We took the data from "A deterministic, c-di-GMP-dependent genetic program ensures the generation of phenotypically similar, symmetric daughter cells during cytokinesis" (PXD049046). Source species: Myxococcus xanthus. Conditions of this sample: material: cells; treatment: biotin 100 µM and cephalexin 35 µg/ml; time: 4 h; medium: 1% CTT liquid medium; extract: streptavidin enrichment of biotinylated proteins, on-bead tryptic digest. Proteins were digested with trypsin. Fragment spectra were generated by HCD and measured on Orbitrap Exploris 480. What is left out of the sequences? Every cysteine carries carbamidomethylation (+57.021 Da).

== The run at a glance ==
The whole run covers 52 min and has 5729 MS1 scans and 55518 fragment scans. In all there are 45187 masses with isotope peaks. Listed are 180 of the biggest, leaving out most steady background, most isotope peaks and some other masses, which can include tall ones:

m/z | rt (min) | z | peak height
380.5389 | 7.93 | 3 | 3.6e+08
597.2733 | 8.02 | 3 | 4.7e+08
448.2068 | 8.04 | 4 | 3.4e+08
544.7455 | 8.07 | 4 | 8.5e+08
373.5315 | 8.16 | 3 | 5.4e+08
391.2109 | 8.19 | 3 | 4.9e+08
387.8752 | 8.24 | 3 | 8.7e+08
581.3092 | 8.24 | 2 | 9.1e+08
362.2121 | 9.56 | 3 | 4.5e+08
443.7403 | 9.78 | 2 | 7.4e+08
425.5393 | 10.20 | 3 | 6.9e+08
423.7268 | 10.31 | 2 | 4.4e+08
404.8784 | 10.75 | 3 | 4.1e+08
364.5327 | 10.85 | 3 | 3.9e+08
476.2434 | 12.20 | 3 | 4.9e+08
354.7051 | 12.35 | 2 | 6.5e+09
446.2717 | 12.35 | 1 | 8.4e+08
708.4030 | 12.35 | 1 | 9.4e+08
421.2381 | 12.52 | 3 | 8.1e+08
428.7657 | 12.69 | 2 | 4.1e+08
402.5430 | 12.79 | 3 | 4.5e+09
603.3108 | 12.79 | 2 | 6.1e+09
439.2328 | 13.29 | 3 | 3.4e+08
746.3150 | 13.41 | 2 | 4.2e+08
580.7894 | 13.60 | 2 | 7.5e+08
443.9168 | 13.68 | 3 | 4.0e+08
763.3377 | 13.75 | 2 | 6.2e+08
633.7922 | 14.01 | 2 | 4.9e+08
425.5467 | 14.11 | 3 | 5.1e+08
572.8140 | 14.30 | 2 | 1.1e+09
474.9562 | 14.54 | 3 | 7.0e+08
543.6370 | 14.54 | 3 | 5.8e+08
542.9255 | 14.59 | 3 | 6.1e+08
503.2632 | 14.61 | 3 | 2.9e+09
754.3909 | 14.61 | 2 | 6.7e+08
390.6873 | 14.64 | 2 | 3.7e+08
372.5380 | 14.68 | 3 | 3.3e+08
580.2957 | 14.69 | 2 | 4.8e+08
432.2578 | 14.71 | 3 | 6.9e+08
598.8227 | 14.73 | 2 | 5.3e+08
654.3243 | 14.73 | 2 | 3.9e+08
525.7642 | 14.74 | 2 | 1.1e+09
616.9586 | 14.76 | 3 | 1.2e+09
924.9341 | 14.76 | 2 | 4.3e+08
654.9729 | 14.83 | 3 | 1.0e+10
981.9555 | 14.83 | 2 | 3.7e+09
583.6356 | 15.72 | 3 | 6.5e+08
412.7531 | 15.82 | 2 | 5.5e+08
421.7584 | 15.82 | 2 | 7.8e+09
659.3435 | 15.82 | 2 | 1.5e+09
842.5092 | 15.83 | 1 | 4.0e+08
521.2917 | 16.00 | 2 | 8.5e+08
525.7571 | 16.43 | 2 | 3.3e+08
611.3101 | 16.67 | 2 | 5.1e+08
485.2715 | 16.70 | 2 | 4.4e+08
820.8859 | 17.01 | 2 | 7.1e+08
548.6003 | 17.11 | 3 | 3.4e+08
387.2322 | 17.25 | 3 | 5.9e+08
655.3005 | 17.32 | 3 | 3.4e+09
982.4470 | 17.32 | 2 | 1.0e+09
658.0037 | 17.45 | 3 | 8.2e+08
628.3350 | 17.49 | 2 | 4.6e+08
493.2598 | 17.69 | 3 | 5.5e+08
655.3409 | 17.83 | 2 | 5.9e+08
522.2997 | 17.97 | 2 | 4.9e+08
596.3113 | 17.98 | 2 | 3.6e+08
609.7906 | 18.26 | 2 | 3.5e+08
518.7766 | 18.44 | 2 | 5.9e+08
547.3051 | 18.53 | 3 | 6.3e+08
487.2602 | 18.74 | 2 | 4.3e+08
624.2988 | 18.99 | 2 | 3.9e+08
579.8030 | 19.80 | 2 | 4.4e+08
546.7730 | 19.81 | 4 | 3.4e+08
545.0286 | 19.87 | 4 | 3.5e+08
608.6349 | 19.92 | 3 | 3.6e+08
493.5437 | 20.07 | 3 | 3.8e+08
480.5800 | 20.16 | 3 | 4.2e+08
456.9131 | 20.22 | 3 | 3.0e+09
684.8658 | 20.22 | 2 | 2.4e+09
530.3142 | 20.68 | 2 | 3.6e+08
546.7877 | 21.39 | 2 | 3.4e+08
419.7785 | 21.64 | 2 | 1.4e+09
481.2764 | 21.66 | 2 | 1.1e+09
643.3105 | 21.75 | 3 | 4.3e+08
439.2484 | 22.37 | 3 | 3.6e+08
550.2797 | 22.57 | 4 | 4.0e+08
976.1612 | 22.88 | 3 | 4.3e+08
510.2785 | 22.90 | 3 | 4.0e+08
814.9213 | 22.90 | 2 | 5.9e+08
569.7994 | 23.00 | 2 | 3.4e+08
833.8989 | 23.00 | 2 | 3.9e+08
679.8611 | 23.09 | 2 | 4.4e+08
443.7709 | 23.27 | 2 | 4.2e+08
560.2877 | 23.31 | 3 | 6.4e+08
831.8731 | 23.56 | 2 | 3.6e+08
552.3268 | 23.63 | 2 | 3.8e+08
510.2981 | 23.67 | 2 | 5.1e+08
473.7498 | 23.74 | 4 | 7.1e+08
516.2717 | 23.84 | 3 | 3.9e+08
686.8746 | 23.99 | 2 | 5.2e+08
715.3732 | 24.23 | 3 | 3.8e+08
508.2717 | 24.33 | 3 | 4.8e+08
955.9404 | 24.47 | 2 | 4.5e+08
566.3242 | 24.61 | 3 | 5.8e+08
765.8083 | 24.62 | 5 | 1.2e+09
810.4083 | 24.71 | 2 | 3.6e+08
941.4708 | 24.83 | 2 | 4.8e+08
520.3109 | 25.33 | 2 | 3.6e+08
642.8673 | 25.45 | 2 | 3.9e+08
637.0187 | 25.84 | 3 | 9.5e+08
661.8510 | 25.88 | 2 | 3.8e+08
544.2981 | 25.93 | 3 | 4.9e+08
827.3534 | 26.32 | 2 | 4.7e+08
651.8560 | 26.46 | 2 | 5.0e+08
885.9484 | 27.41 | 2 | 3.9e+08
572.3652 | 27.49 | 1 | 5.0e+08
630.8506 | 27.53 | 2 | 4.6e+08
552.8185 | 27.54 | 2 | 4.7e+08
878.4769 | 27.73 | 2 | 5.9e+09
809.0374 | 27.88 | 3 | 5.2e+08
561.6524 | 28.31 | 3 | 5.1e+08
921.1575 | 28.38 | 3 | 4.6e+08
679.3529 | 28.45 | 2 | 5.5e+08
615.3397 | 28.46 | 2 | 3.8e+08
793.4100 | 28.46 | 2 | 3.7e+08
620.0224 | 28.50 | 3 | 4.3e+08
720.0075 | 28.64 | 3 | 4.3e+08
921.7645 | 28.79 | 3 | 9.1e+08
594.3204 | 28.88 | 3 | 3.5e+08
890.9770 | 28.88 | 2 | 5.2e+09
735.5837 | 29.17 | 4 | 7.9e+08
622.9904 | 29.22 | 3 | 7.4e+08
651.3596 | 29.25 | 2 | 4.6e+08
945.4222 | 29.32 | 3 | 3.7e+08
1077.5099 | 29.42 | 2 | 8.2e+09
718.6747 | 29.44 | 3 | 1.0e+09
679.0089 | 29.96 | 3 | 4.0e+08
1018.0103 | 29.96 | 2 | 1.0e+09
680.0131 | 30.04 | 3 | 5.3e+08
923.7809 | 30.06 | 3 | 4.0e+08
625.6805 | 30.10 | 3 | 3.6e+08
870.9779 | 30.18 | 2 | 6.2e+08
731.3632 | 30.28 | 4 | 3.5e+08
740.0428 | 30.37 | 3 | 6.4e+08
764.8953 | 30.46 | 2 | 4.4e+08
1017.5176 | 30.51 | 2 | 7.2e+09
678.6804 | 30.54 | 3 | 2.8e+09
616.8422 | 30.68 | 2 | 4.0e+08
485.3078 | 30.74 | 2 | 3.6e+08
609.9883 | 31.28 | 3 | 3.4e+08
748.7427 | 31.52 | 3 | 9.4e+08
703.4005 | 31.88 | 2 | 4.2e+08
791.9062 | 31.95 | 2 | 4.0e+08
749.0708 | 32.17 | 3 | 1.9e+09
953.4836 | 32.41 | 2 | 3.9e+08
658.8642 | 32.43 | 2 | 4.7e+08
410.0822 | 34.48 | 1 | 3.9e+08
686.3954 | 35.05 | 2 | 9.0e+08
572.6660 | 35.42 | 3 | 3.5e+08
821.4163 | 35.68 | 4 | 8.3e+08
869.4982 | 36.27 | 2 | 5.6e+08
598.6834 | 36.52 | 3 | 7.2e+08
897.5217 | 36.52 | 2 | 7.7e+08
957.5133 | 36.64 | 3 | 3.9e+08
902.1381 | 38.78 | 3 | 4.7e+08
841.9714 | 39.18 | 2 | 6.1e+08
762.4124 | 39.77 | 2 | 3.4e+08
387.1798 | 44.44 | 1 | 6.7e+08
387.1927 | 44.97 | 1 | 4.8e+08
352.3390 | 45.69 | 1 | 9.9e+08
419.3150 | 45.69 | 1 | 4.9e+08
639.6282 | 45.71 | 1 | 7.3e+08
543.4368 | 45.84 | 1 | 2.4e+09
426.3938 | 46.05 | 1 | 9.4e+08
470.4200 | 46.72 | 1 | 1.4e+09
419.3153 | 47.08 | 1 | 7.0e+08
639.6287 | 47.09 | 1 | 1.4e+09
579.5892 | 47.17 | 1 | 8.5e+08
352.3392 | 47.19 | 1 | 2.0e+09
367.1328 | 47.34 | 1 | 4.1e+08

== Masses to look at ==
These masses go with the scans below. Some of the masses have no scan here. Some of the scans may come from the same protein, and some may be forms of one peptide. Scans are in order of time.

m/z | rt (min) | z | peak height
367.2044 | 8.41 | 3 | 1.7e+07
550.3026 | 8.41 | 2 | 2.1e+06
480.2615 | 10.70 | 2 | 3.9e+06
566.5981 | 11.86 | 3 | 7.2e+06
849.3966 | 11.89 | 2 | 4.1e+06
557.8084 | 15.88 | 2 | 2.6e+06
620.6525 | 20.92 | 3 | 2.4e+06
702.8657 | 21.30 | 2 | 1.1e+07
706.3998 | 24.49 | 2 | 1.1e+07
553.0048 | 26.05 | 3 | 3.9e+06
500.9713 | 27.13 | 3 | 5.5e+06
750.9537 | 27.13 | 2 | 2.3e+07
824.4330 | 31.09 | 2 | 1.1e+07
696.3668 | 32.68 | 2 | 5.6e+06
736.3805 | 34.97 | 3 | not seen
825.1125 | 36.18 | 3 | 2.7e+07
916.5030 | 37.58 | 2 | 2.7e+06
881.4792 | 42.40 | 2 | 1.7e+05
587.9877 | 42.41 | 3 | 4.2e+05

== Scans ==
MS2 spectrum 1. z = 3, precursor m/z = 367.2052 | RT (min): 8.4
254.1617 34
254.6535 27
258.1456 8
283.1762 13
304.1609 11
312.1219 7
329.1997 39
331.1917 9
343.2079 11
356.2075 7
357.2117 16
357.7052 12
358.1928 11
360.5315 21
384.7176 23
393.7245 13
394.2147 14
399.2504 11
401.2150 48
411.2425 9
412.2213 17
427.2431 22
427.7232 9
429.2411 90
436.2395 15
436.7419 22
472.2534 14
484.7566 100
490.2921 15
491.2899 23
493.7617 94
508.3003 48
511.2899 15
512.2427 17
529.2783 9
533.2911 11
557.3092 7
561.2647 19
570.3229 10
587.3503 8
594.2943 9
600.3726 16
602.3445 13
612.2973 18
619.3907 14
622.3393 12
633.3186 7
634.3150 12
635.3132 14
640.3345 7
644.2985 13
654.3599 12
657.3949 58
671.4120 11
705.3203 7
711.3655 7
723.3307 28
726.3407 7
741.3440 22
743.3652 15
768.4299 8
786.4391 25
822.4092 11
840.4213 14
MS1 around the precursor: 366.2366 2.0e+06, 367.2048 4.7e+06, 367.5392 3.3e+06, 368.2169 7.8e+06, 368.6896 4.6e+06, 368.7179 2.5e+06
Suggested sequence: IEAEGPKEVK - 99%
Protein: DNA-directed RNA polymerase subunit alpha (rpoA, Q1D748)
Identified fragments: 283.18 [internal-GPK] | 329.20 [y6²⁺] | 357.21 [y3-H2O] | 358.19 [y3-NH3] | 384.72 [y7-H2O²⁺] | 393.72 [y7²⁺] | 412.22 [internal-EGPK] | 427.72 [b8²⁺] | 429.24 [y8²⁺] | 484.76 [y9-H2O²⁺] | 493.76 [y9²⁺] | 600.37 [y5] | 657.39 [y6] | 768.43 [y7-H2O] | 786.44 [y7]

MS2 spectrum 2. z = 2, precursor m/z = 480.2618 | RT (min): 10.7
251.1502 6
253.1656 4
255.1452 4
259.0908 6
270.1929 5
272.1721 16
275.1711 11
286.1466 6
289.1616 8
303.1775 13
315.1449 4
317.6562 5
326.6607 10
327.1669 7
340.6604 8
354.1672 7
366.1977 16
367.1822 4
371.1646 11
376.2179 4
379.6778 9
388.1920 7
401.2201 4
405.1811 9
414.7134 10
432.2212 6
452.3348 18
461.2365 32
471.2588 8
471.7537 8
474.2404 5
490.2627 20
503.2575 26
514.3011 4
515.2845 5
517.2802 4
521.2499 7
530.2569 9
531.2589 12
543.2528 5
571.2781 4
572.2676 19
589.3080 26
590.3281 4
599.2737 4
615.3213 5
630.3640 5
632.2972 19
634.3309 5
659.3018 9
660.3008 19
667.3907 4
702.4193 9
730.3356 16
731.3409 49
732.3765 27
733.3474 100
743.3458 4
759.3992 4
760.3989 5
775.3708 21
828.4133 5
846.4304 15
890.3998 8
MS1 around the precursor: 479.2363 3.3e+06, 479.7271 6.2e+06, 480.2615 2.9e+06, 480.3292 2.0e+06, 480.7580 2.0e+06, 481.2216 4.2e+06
Suggested sequence: LLTEAEQR - 99%
Protein: Exodeoxyribonuclease 7 small subunit (xseB, A0A7Y4ID18)
Identified fragments: 303.18 [y2] | 414.71 [y7-H2O²⁺] | 432.22 [y3] | 471.26 [parent-H2O²⁺] | 503.26 [y4] | 632.30 [y5] | 733.35 [y6] | 828.41 [y7-H2O] | 846.43 [y7]
Probably co-isolated: ADWQGEGAK (2+), giving 275.17 [y3] | 461.24 [y5] | 775.37 [y7] | 890.40 [y8]

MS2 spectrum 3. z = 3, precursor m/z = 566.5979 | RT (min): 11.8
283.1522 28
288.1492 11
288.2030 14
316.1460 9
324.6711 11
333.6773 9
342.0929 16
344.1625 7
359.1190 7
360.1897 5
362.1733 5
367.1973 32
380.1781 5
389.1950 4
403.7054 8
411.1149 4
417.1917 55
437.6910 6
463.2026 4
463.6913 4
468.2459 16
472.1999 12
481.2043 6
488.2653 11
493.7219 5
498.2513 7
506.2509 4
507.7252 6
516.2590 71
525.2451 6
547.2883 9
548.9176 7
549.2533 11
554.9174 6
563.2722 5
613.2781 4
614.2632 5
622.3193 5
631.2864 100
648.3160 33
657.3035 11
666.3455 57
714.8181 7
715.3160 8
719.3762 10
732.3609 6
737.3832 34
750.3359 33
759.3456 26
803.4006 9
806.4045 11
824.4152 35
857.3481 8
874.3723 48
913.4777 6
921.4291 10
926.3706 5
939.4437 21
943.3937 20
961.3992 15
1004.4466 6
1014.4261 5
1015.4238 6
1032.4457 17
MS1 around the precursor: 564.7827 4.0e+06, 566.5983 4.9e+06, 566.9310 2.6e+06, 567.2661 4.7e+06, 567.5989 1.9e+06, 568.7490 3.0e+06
Suggested sequence: RMEVDQDSATPTYGK - 99%
Protein: DNA-directed RNA polymerase subunit alpha (rpoA, Q1D748)
Identified fragments: 283.15 [y5²⁺] | 288.15 [b2] | 316.15 [b5²⁺] | 324.67 [y6-H2O²⁺] | 333.68 [y6²⁺] | 344.16 [internal-PTY-H2O] | 359.12 [internal-DQD] | 360.19 [y7-H2O²⁺] | 362.17 [internal-PTY] | 367.20 [y3] | 380.18 [b6²⁺] | 389.20 [a3] | 403.71 [y8-H2O²⁺] | 417.19 [b3] | 437.69 [b7²⁺] | 468.25 [y4] | 472.20 [b8-H2O²⁺] | 481.20 [b8²⁺] | 488.27 [a4] | 498.25 [b4-H2O] | 516.26 [b4] | 525.25 [y10-H2O²⁺] | 547.29 [y5-H2O] | 613.28 [b5-H2O] | 614.26 [b5-NH3] | 631.29 [b5] | 666.35 [y6] | 719.38 [y7-H2O] | 737.38 [y7] | 759.35 [b6] | 806.40 [y8-H2O] | 824.42 [y8] | 857.35 [b7-NH3] | 874.37 [b7] | 921.43 [y9-H2O] | 939.44 [y9] | 943.39 [b8-H2O] | 961.40 [b8] | 1004.45 [a9] | 1014.43 [b9-H2O] | 1015.42 [b9-NH3] | 1032.45 [b9]

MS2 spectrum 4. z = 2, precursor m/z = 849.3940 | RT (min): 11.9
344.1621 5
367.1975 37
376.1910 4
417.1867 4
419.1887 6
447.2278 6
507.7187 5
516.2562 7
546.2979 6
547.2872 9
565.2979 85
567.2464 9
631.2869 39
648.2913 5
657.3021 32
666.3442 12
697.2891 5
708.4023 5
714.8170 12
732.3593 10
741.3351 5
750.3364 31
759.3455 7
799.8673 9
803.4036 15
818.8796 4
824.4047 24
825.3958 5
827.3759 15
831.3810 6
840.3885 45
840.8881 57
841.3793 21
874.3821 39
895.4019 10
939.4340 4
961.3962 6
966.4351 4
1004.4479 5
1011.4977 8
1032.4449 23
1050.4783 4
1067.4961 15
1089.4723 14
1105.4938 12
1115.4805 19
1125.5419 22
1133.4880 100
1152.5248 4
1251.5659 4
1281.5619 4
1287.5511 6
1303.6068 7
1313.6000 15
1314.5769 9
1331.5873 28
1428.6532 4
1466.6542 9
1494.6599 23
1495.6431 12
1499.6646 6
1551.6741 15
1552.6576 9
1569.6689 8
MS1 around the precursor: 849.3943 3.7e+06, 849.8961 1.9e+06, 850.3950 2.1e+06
The same neutral mass as scan 3, at another charge and at about the same time. Shared peaks include that scan's b6, b7, b8, b9, y3, y6, y8 and y9.
Suggested sequence: RMEVDQDSATPTYGK - 99%
Protein: DNA-directed RNA polymerase subunit alpha (rpoA, Q1D748)
Identified fragments: 367.20 [y3] | 417.19 [b3] | 419.19 [internal-PTYG] | 507.72 [b9-H2O²⁺] | 516.26 [b4] | 547.29 [y5-H2O] | 565.30 [y5] | 567.25 [b10²⁺] | 631.29 [b5] | 657.30 [b12-H2O²⁺] | 666.34 [y6] | 741.34 [b6-H2O] | 759.35 [b6] | 824.40 [y8] | 840.39 [parent-H2O²⁺] | 840.89 [parent-NH3²⁺] | 874.38 [b7] | 939.43 [y9] | 961.40 [b8] | 1004.45 [a9] | 1032.44 [b9] | 1050.48 [y10-NH3] | 1067.50 [y10] | 1105.49 [a10] | 1115.48 [b10-H2O] | 1133.49 [b10] | 1314.58 [b12-NH3] | 1331.59 [b12] | 1466.65 [a13] | 1494.66 [b13] | 1551.67 [b14]

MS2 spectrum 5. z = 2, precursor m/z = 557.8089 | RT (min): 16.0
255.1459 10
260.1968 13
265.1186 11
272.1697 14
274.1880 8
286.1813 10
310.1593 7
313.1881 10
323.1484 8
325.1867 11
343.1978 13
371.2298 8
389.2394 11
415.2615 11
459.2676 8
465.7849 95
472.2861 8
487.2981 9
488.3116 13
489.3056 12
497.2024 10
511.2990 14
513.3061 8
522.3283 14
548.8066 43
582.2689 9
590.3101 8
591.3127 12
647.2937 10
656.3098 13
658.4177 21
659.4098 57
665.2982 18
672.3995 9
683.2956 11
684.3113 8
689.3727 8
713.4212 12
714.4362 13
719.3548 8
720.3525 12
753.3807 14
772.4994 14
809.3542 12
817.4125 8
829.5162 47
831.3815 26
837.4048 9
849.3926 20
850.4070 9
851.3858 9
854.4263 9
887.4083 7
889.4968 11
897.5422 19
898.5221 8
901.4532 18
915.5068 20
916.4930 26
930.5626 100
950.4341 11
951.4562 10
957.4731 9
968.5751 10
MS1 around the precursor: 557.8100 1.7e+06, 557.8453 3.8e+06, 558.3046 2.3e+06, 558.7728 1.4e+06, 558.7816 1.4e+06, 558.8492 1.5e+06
Suggested sequence: QAEQGIVELK - 90%
Protein: Cell division protein FtsZ (ftsZ, A0AAE6G4L7)
Identified fragments: 260.20 [y2] | 371.23 [y3-H2O] | 389.24 [y3] | 488.31 [y4] | 497.20 [b5-NH3] | 548.81 [parent-H2O²⁺] | 658.42 [y6] | 837.40 [b8-H2O] | 915.51 [y8]

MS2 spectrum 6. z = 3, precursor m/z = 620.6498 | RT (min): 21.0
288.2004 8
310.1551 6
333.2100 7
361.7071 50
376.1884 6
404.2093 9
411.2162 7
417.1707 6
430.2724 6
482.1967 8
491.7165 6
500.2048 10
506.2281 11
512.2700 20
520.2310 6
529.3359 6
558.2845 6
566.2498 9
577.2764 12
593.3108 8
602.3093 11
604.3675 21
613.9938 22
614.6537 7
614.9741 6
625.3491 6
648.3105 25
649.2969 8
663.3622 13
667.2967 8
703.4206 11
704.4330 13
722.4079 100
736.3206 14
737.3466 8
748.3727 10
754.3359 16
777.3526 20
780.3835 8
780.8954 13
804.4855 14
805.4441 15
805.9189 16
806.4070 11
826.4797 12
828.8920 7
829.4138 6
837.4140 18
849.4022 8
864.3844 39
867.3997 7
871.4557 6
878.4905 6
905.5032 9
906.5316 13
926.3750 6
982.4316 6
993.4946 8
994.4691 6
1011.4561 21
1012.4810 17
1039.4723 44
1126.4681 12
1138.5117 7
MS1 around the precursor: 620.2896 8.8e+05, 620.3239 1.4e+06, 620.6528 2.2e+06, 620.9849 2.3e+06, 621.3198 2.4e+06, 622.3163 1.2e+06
Suggested sequence: IADHETSIDGVPITTYK - 99%
Protein: NAD kinase (nadK, Q93Q38)
Identified fragments: 361.71 [y6²⁺] | 411.22 [y3] | 491.72 [b9²⁺] | 512.27 [y4] | 520.23 [b10²⁺] | 566.25 [b5] | 614.65 [parent-H2O³⁺] | 614.97 [parent-NH3³⁺] | 625.35 [y5] | 649.30 [b6-H2O] | 667.30 [b6] | 722.41 [y6] | 736.32 [b7-H2O] | 754.34 [b7] | 780.90 [y14²⁺] | 829.41 [y15-H2O²⁺] | 849.40 [b8-H2O] | 867.40 [b8] | 878.49 [y8] | 982.43 [b9] | 1039.47 [b10] | 1138.51 [b11]
Probably co-isolated: LDFSEACRIE (2+), giving 648.31 [y5] | 777.35 [y6] | 864.38 [y7] | 1126.47 [y9]

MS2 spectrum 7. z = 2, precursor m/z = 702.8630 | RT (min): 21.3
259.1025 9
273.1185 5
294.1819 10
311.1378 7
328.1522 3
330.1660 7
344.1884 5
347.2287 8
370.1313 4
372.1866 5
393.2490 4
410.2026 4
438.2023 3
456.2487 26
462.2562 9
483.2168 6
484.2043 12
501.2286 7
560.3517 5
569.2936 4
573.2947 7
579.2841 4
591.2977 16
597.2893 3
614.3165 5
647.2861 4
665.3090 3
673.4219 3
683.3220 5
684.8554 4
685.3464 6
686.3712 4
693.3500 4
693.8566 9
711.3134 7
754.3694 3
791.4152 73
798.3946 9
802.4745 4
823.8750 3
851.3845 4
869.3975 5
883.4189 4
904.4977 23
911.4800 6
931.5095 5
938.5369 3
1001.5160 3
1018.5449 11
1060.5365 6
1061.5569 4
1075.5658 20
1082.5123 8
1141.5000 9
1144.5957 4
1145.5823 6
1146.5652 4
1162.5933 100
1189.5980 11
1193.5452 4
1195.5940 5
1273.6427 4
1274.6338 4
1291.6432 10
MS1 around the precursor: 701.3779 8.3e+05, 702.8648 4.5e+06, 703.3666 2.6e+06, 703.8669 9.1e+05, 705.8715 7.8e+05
Suggested sequence: LESGNLSLEDSLK - 99%
Protein: Exodeoxyribonuclease 7 small subunit (xseB, A0A7Y4ID18)
Identified fragments: 259.10 [internal-SGN] | 330.17 [b3] | 347.23 [y3] | 372.19 [internal-SGNL] | 462.26 [y4] | 483.22 [b5-H2O] | 484.20 [b5-NH3] | 501.23 [b5] | 573.29 [y5-H2O] | 591.30 [y5] | 597.29 [b6-NH3] | 614.32 [b6] | 686.37 [y6-H2O] | 693.86 [parent-H2O²⁺] | 791.42 [y7] | 904.50 [y8] | 1001.52 [y9-NH3] | 1018.54 [y9] | 1075.57 [y10] | 1144.60 [y11-H2O] | 1145.58 [y11-NH3] | 1162.59 [y11] | 1291.64 [y12]

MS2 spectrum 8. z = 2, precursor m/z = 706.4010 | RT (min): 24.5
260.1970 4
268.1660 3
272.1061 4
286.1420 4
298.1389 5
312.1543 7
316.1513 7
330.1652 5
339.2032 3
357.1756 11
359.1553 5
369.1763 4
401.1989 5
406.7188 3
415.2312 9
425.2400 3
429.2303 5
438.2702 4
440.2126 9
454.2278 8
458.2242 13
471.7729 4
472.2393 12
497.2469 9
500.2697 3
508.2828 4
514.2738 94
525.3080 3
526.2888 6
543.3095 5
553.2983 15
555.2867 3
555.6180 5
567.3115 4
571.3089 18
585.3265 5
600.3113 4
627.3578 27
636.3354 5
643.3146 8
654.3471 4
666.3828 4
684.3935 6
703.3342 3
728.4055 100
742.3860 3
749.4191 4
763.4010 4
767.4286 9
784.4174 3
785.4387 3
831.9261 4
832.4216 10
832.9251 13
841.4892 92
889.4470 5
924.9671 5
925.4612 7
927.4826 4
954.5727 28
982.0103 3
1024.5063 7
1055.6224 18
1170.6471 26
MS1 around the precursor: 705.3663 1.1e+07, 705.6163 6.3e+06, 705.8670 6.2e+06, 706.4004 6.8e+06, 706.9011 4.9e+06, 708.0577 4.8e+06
Suggested sequence: AAVDTLITIPNQR - 99%
Protein: Cell division protein FtsZ (ftsZ, A0AAE6G4L7)
Identified fragments: 286.14 [internal-AVD] | 298.14 [internal-VDT-H2O] | 312.15 [internal-DTL-H2O] | 316.15 [internal-VDT] | 330.17 [internal-DTL] | 357.18 [b4] | 440.21 [b5-H2O] | 458.22 [b5] | 497.25 [y4-NH3] | 514.27 [y4] | 553.30 [b6-H2O] | 571.31 [b6] | 627.36 [y5] | 666.38 [b7-H2O] | 684.39 [b7] | 728.41 [y6] | 767.43 [b8-H2O] | 785.44 [b8] | 841.49 [y7] | 954.57 [y8] | 1055.62 [y9] | 1170.65 [y10]

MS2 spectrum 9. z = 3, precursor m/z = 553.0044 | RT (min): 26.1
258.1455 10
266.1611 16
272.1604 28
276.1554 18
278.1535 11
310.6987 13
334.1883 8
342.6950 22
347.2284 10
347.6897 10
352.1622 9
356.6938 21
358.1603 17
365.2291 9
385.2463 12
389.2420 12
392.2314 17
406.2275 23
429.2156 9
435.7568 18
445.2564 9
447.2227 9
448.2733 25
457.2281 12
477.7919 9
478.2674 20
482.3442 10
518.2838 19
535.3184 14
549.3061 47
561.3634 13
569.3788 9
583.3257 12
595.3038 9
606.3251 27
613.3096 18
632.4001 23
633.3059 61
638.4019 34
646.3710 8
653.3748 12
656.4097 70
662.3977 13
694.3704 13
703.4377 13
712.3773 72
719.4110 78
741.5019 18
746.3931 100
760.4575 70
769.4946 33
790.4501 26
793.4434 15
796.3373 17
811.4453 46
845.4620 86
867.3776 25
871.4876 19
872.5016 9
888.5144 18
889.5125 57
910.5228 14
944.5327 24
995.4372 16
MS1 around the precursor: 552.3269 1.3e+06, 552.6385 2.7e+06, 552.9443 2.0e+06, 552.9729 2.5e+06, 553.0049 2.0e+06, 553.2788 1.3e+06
Suggested sequence: RVLLSSLQGAAITTVK - 99%
Protein: DNA-directed RNA polymerase subunit alpha (rpoA, Q1D748)
Identified fragments: 347.23 [y3] | 385.25 [b7²⁺] | 435.76 [y9-H2O²⁺] | 448.27 [y4] | 477.79 [b9²⁺] | 482.34 [b4] | 561.36 [y5] | 569.38 [b5] | 632.40 [y6] | 638.40 [b6-H2O] | 656.41 [b6] | 703.44 [y7] | 741.50 [a7] | 760.46 [y8] | 769.49 [b7] | 871.49 [y9-NH3] | 888.51 [y9]
Probably co-isolated: KHPYSVVVLDEIEK (3+), giving 266.16 [b2] | 276.16 [y2] | 389.24 [y3] | 518.28 [y4] | 613.31 [b5] | 633.31 [y5] | 712.38 [b6] | 746.39 [y6] | 811.45 [b7] | 845.46 [y7] | 944.53 [y8]

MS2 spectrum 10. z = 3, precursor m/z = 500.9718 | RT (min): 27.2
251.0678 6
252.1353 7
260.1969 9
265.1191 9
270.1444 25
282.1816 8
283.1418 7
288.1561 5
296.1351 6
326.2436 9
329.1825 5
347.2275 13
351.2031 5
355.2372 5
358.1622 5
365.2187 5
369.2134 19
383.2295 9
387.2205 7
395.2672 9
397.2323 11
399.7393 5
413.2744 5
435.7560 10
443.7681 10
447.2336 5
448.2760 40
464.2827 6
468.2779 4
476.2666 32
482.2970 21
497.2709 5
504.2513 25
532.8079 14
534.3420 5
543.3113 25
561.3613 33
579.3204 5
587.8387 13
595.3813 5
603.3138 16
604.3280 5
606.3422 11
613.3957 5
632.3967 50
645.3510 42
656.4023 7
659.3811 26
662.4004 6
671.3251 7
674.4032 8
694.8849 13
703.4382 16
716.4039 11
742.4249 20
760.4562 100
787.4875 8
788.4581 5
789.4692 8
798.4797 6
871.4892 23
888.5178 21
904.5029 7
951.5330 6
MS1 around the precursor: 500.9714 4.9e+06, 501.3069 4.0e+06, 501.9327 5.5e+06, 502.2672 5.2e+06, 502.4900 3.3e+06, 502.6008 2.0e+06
Relative to scan 9, this peptide measures about 156.10 Da lighter. Recurring here: scan 9's y3, y4, y5, y6, y7, y8 and y9. Moved by the same mass: scan 9's b4 to 326.24 (b3 here), b5 to 413.27 (b4 here), b7 to 613.40 (b6 here).
Suggested sequence: VLLSSLQGAAITTVK - 99%
Protein: DNA-directed RNA polymerase subunit alpha (rpoA, Q1D748)
Identified fragments: 270.14 [internal-LSS-H2O] | 288.16 [internal-LSS] | 326.24 [b3] | 329.18 [internal-SLQ] | 347.23 [y3] | 387.22 [internal-AITT] | 395.27 [b4-H2O] | 413.27 [b4] | 435.76 [y9-H2O²⁺] | 448.28 [y4] | 482.30 [b5-H2O] | 561.36 [y5] | 579.32 [y12-H2O²⁺] | 595.38 [b6-H2O] | 613.40 [b6] | 632.40 [y6] | 703.44 [y7] | 760.46 [y8] | 798.48 [b8] | 871.49 [y9-NH3] | 888.52 [y9]

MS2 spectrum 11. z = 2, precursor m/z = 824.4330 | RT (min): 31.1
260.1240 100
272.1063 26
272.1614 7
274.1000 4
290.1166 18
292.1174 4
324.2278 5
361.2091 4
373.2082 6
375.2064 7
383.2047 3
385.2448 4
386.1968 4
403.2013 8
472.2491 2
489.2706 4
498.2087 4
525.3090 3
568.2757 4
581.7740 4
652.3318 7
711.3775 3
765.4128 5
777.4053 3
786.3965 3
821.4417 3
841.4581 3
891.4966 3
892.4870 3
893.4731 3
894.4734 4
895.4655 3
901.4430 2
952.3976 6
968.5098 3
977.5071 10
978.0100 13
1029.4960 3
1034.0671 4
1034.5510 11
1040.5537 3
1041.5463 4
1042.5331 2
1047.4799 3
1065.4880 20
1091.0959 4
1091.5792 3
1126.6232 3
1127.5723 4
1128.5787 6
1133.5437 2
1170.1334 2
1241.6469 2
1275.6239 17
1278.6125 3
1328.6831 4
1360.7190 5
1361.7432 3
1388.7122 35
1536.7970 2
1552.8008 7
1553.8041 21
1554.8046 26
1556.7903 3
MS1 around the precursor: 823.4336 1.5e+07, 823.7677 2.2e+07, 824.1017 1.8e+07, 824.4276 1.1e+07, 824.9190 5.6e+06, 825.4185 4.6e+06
Suggested sequence: VMGGVLGGTVFKEK[+226.0776] - 30%; else VMGGVLGGTVFK[+226.0776]EK - 5%; else anything else - 65%
The fragments leave the site open.
Protein: a variant or close relative of Uncharacterized protein (MXAN_6152, Q1CZ90), if the peptide is right
Identified fragments (first sequence): 777.41 [y4] | 977.51 [y6] | 1034.55 [y7] | 1360.72 [y11]

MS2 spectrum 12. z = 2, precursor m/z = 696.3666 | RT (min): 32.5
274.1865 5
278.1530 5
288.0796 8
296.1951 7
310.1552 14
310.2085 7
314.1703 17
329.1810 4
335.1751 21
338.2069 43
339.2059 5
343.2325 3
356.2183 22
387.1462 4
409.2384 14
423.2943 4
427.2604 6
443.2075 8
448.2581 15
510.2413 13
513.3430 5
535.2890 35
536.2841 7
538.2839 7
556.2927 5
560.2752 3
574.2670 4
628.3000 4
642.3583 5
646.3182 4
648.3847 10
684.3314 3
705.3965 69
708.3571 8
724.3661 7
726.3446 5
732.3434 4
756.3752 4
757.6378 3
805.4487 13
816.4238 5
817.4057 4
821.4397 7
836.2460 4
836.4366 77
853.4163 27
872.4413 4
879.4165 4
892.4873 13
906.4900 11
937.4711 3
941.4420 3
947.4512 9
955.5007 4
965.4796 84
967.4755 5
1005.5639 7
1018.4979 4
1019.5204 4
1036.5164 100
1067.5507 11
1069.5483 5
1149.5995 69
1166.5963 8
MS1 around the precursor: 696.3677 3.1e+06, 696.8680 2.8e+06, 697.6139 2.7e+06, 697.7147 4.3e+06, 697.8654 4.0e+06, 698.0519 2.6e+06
Suggested sequence: EILAEMGLSLGMK - 99%
Protein: DNA-directed RNA polymerase subunit alpha (rpoA, Q1D748)
Identified fragments: 278.15 [y2] | 314.17 [internal-LAE] | 335.18 [y3] | 338.21 [b3-H2O] | 356.22 [b3] | 448.26 [y4] | 535.29 [y5] | 538.28 [b5-H2O] | 556.29 [b5] | 705.40 [y7] | 726.34 [b7-H2O] | 836.44 [y8] | 965.48 [y9] | 1018.50 [y10-H2O] | 1036.52 [y10] | 1149.60 [y11]

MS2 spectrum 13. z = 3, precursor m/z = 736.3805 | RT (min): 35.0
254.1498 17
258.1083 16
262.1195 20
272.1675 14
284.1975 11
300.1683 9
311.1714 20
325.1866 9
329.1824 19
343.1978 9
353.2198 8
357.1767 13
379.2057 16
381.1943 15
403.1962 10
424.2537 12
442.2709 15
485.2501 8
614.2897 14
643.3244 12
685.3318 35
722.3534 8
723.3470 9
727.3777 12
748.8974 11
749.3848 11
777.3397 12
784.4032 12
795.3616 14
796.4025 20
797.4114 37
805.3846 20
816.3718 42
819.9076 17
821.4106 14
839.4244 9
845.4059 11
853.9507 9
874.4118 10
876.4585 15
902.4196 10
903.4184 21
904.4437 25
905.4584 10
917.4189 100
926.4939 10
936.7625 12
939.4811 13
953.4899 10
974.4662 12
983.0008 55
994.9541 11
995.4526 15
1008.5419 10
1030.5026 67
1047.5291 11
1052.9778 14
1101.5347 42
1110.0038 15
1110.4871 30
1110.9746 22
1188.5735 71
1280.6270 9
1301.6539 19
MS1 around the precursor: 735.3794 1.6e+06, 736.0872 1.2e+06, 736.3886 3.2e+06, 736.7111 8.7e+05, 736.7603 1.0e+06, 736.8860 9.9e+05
Suggested sequence: LESGNLSLEDSLKAFEEGIR - 90%
Protein: Exodeoxyribonuclease 7 small subunit (xseB, A0A7Y4ID18)
Identified fragments: 797.41 [y14²⁺] | 821.41 [y7] | 853.95 [y15²⁺] | 939.48 [y17²⁺] | 983.00 [y18²⁺] | 1047.53 [y19²⁺]

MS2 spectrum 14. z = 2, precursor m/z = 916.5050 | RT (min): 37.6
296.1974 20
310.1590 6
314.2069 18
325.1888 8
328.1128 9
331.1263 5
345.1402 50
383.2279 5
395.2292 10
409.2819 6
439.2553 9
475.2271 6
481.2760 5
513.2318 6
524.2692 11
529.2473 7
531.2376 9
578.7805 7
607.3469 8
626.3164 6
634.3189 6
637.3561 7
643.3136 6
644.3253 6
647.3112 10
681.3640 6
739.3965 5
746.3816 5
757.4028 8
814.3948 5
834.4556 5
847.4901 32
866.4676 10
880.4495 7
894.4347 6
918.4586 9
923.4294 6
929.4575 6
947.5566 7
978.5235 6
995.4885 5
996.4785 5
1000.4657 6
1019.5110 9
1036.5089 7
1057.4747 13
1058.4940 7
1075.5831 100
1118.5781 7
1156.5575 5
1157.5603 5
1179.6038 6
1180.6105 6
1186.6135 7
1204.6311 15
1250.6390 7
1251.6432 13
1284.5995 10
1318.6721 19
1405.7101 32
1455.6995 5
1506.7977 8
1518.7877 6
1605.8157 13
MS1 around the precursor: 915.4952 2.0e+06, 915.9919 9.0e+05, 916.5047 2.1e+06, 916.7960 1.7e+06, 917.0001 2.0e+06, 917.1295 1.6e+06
Suggested sequence: LLSLSNEPMPLLETFK - 90%
Protein: Cell division protein FtsZ (ftsZ, A0AAE6G4L7)
Identified fragments: 296.20 [b3-H2O] | 314.21 [b3] | 331.13 [internal-SNE] | 395.23 [y3] | 409.28 [b4-H2O] | 524.27 [y4] | 637.36 [y5] | 681.36 [internal-PMPLLE] | 739.40 [b7-H2O] | 757.40 [b7] | 847.49 [y7] | 978.52 [y8] | 1075.58 [y9] | 1186.61 [y10-H2O] | 1204.63 [y10] | 1318.67 [y11] | 1405.71 [y12] | 1518.79 [y13] | 1605.82 [y14]

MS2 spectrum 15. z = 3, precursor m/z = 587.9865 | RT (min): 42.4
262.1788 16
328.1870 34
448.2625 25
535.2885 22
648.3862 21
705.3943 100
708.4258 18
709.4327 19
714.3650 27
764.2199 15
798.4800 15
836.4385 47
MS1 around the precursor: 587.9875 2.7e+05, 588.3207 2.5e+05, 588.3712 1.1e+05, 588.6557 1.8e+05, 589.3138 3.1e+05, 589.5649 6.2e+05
Relative to scan 12, this peptide measures about 370.22 Da heavier. The peaks in common include that scan's y4, y5, y7 and y8. Moved by the same mass: that scan's y2 to 648.39 (y6 here).
Suggested sequence: EIKEILAEMGLSLGMK - 90%
Protein: DNA-directed RNA polymerase subunit alpha (rpoA, Q1D748)
Identified fragments: 448.26 [y4] | 535.29 [y5] | 648.39 [y6] | 705.39 [y7] | 708.43 [b6-H2O] | 836.44 [y8]

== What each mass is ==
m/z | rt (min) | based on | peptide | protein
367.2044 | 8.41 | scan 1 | IEAEGPKEVK | rpoA
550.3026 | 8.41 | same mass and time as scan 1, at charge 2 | IEAEGPKEVK | rpoA
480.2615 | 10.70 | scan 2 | LLTEAEQR | xseB
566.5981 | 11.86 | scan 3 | RMEVDQDSATPTYGK | rpoA
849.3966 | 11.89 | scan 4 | RMEVDQDSATPTYGK | rpoA
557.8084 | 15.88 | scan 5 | QAEQGIVELK | ftsZ
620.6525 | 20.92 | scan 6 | IADHETSIDGVPITTYK | nadK
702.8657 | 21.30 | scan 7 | LESGNLSLEDSLK | xseB
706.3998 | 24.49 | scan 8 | AAVDTLITIPNQR | ftsZ
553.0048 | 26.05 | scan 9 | RVLLSSLQGAAITTVK | rpoA
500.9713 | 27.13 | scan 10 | VLLSSLQGAAITTVK | rpoA
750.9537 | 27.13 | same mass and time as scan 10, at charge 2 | VLLSSLQGAAITTVK | rpoA
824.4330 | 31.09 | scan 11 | VMGGVLGGTVFKEK[+226.0776] (only a guess) | a variant or close relative of Uncharacterized protein (Q1CZ90), if the peptide is right
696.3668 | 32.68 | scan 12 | EILAEMGLSLGMK | rpoA
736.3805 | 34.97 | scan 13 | LESGNLSLEDSLKAFEEGIR | xseB
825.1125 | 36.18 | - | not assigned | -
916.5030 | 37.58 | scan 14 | LLSLSNEPMPLLETFK | ftsZ
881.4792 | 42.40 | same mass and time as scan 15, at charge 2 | EIKEILAEMGLSLGMK | rpoA
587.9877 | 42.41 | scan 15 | EIKEILAEMGLSLGMK | rpoA

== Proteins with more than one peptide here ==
- Scans 1, 3, 4, 9, 10, 12 and 15: 6 peptides of DNA-directed RNA polymerase subunit alpha (rpoA, Q1D748). These scans cover residues 18-32, 52-67, 109-118 and 308-323 of its 340 residues.
- Scans 2, 7 and 13: 3 peptides of Exodeoxyribonuclease 7 small subunit (xseB, A0A7Y4ID18). These scans cover residues 38-57 and 65-72 of its 118 residues.
- Scans 5, 8 and 14: 3 peptides of Cell division protein FtsZ (ftsZ, A0AAE6G4L7). These scans cover residues 145-183 of its 405 residues.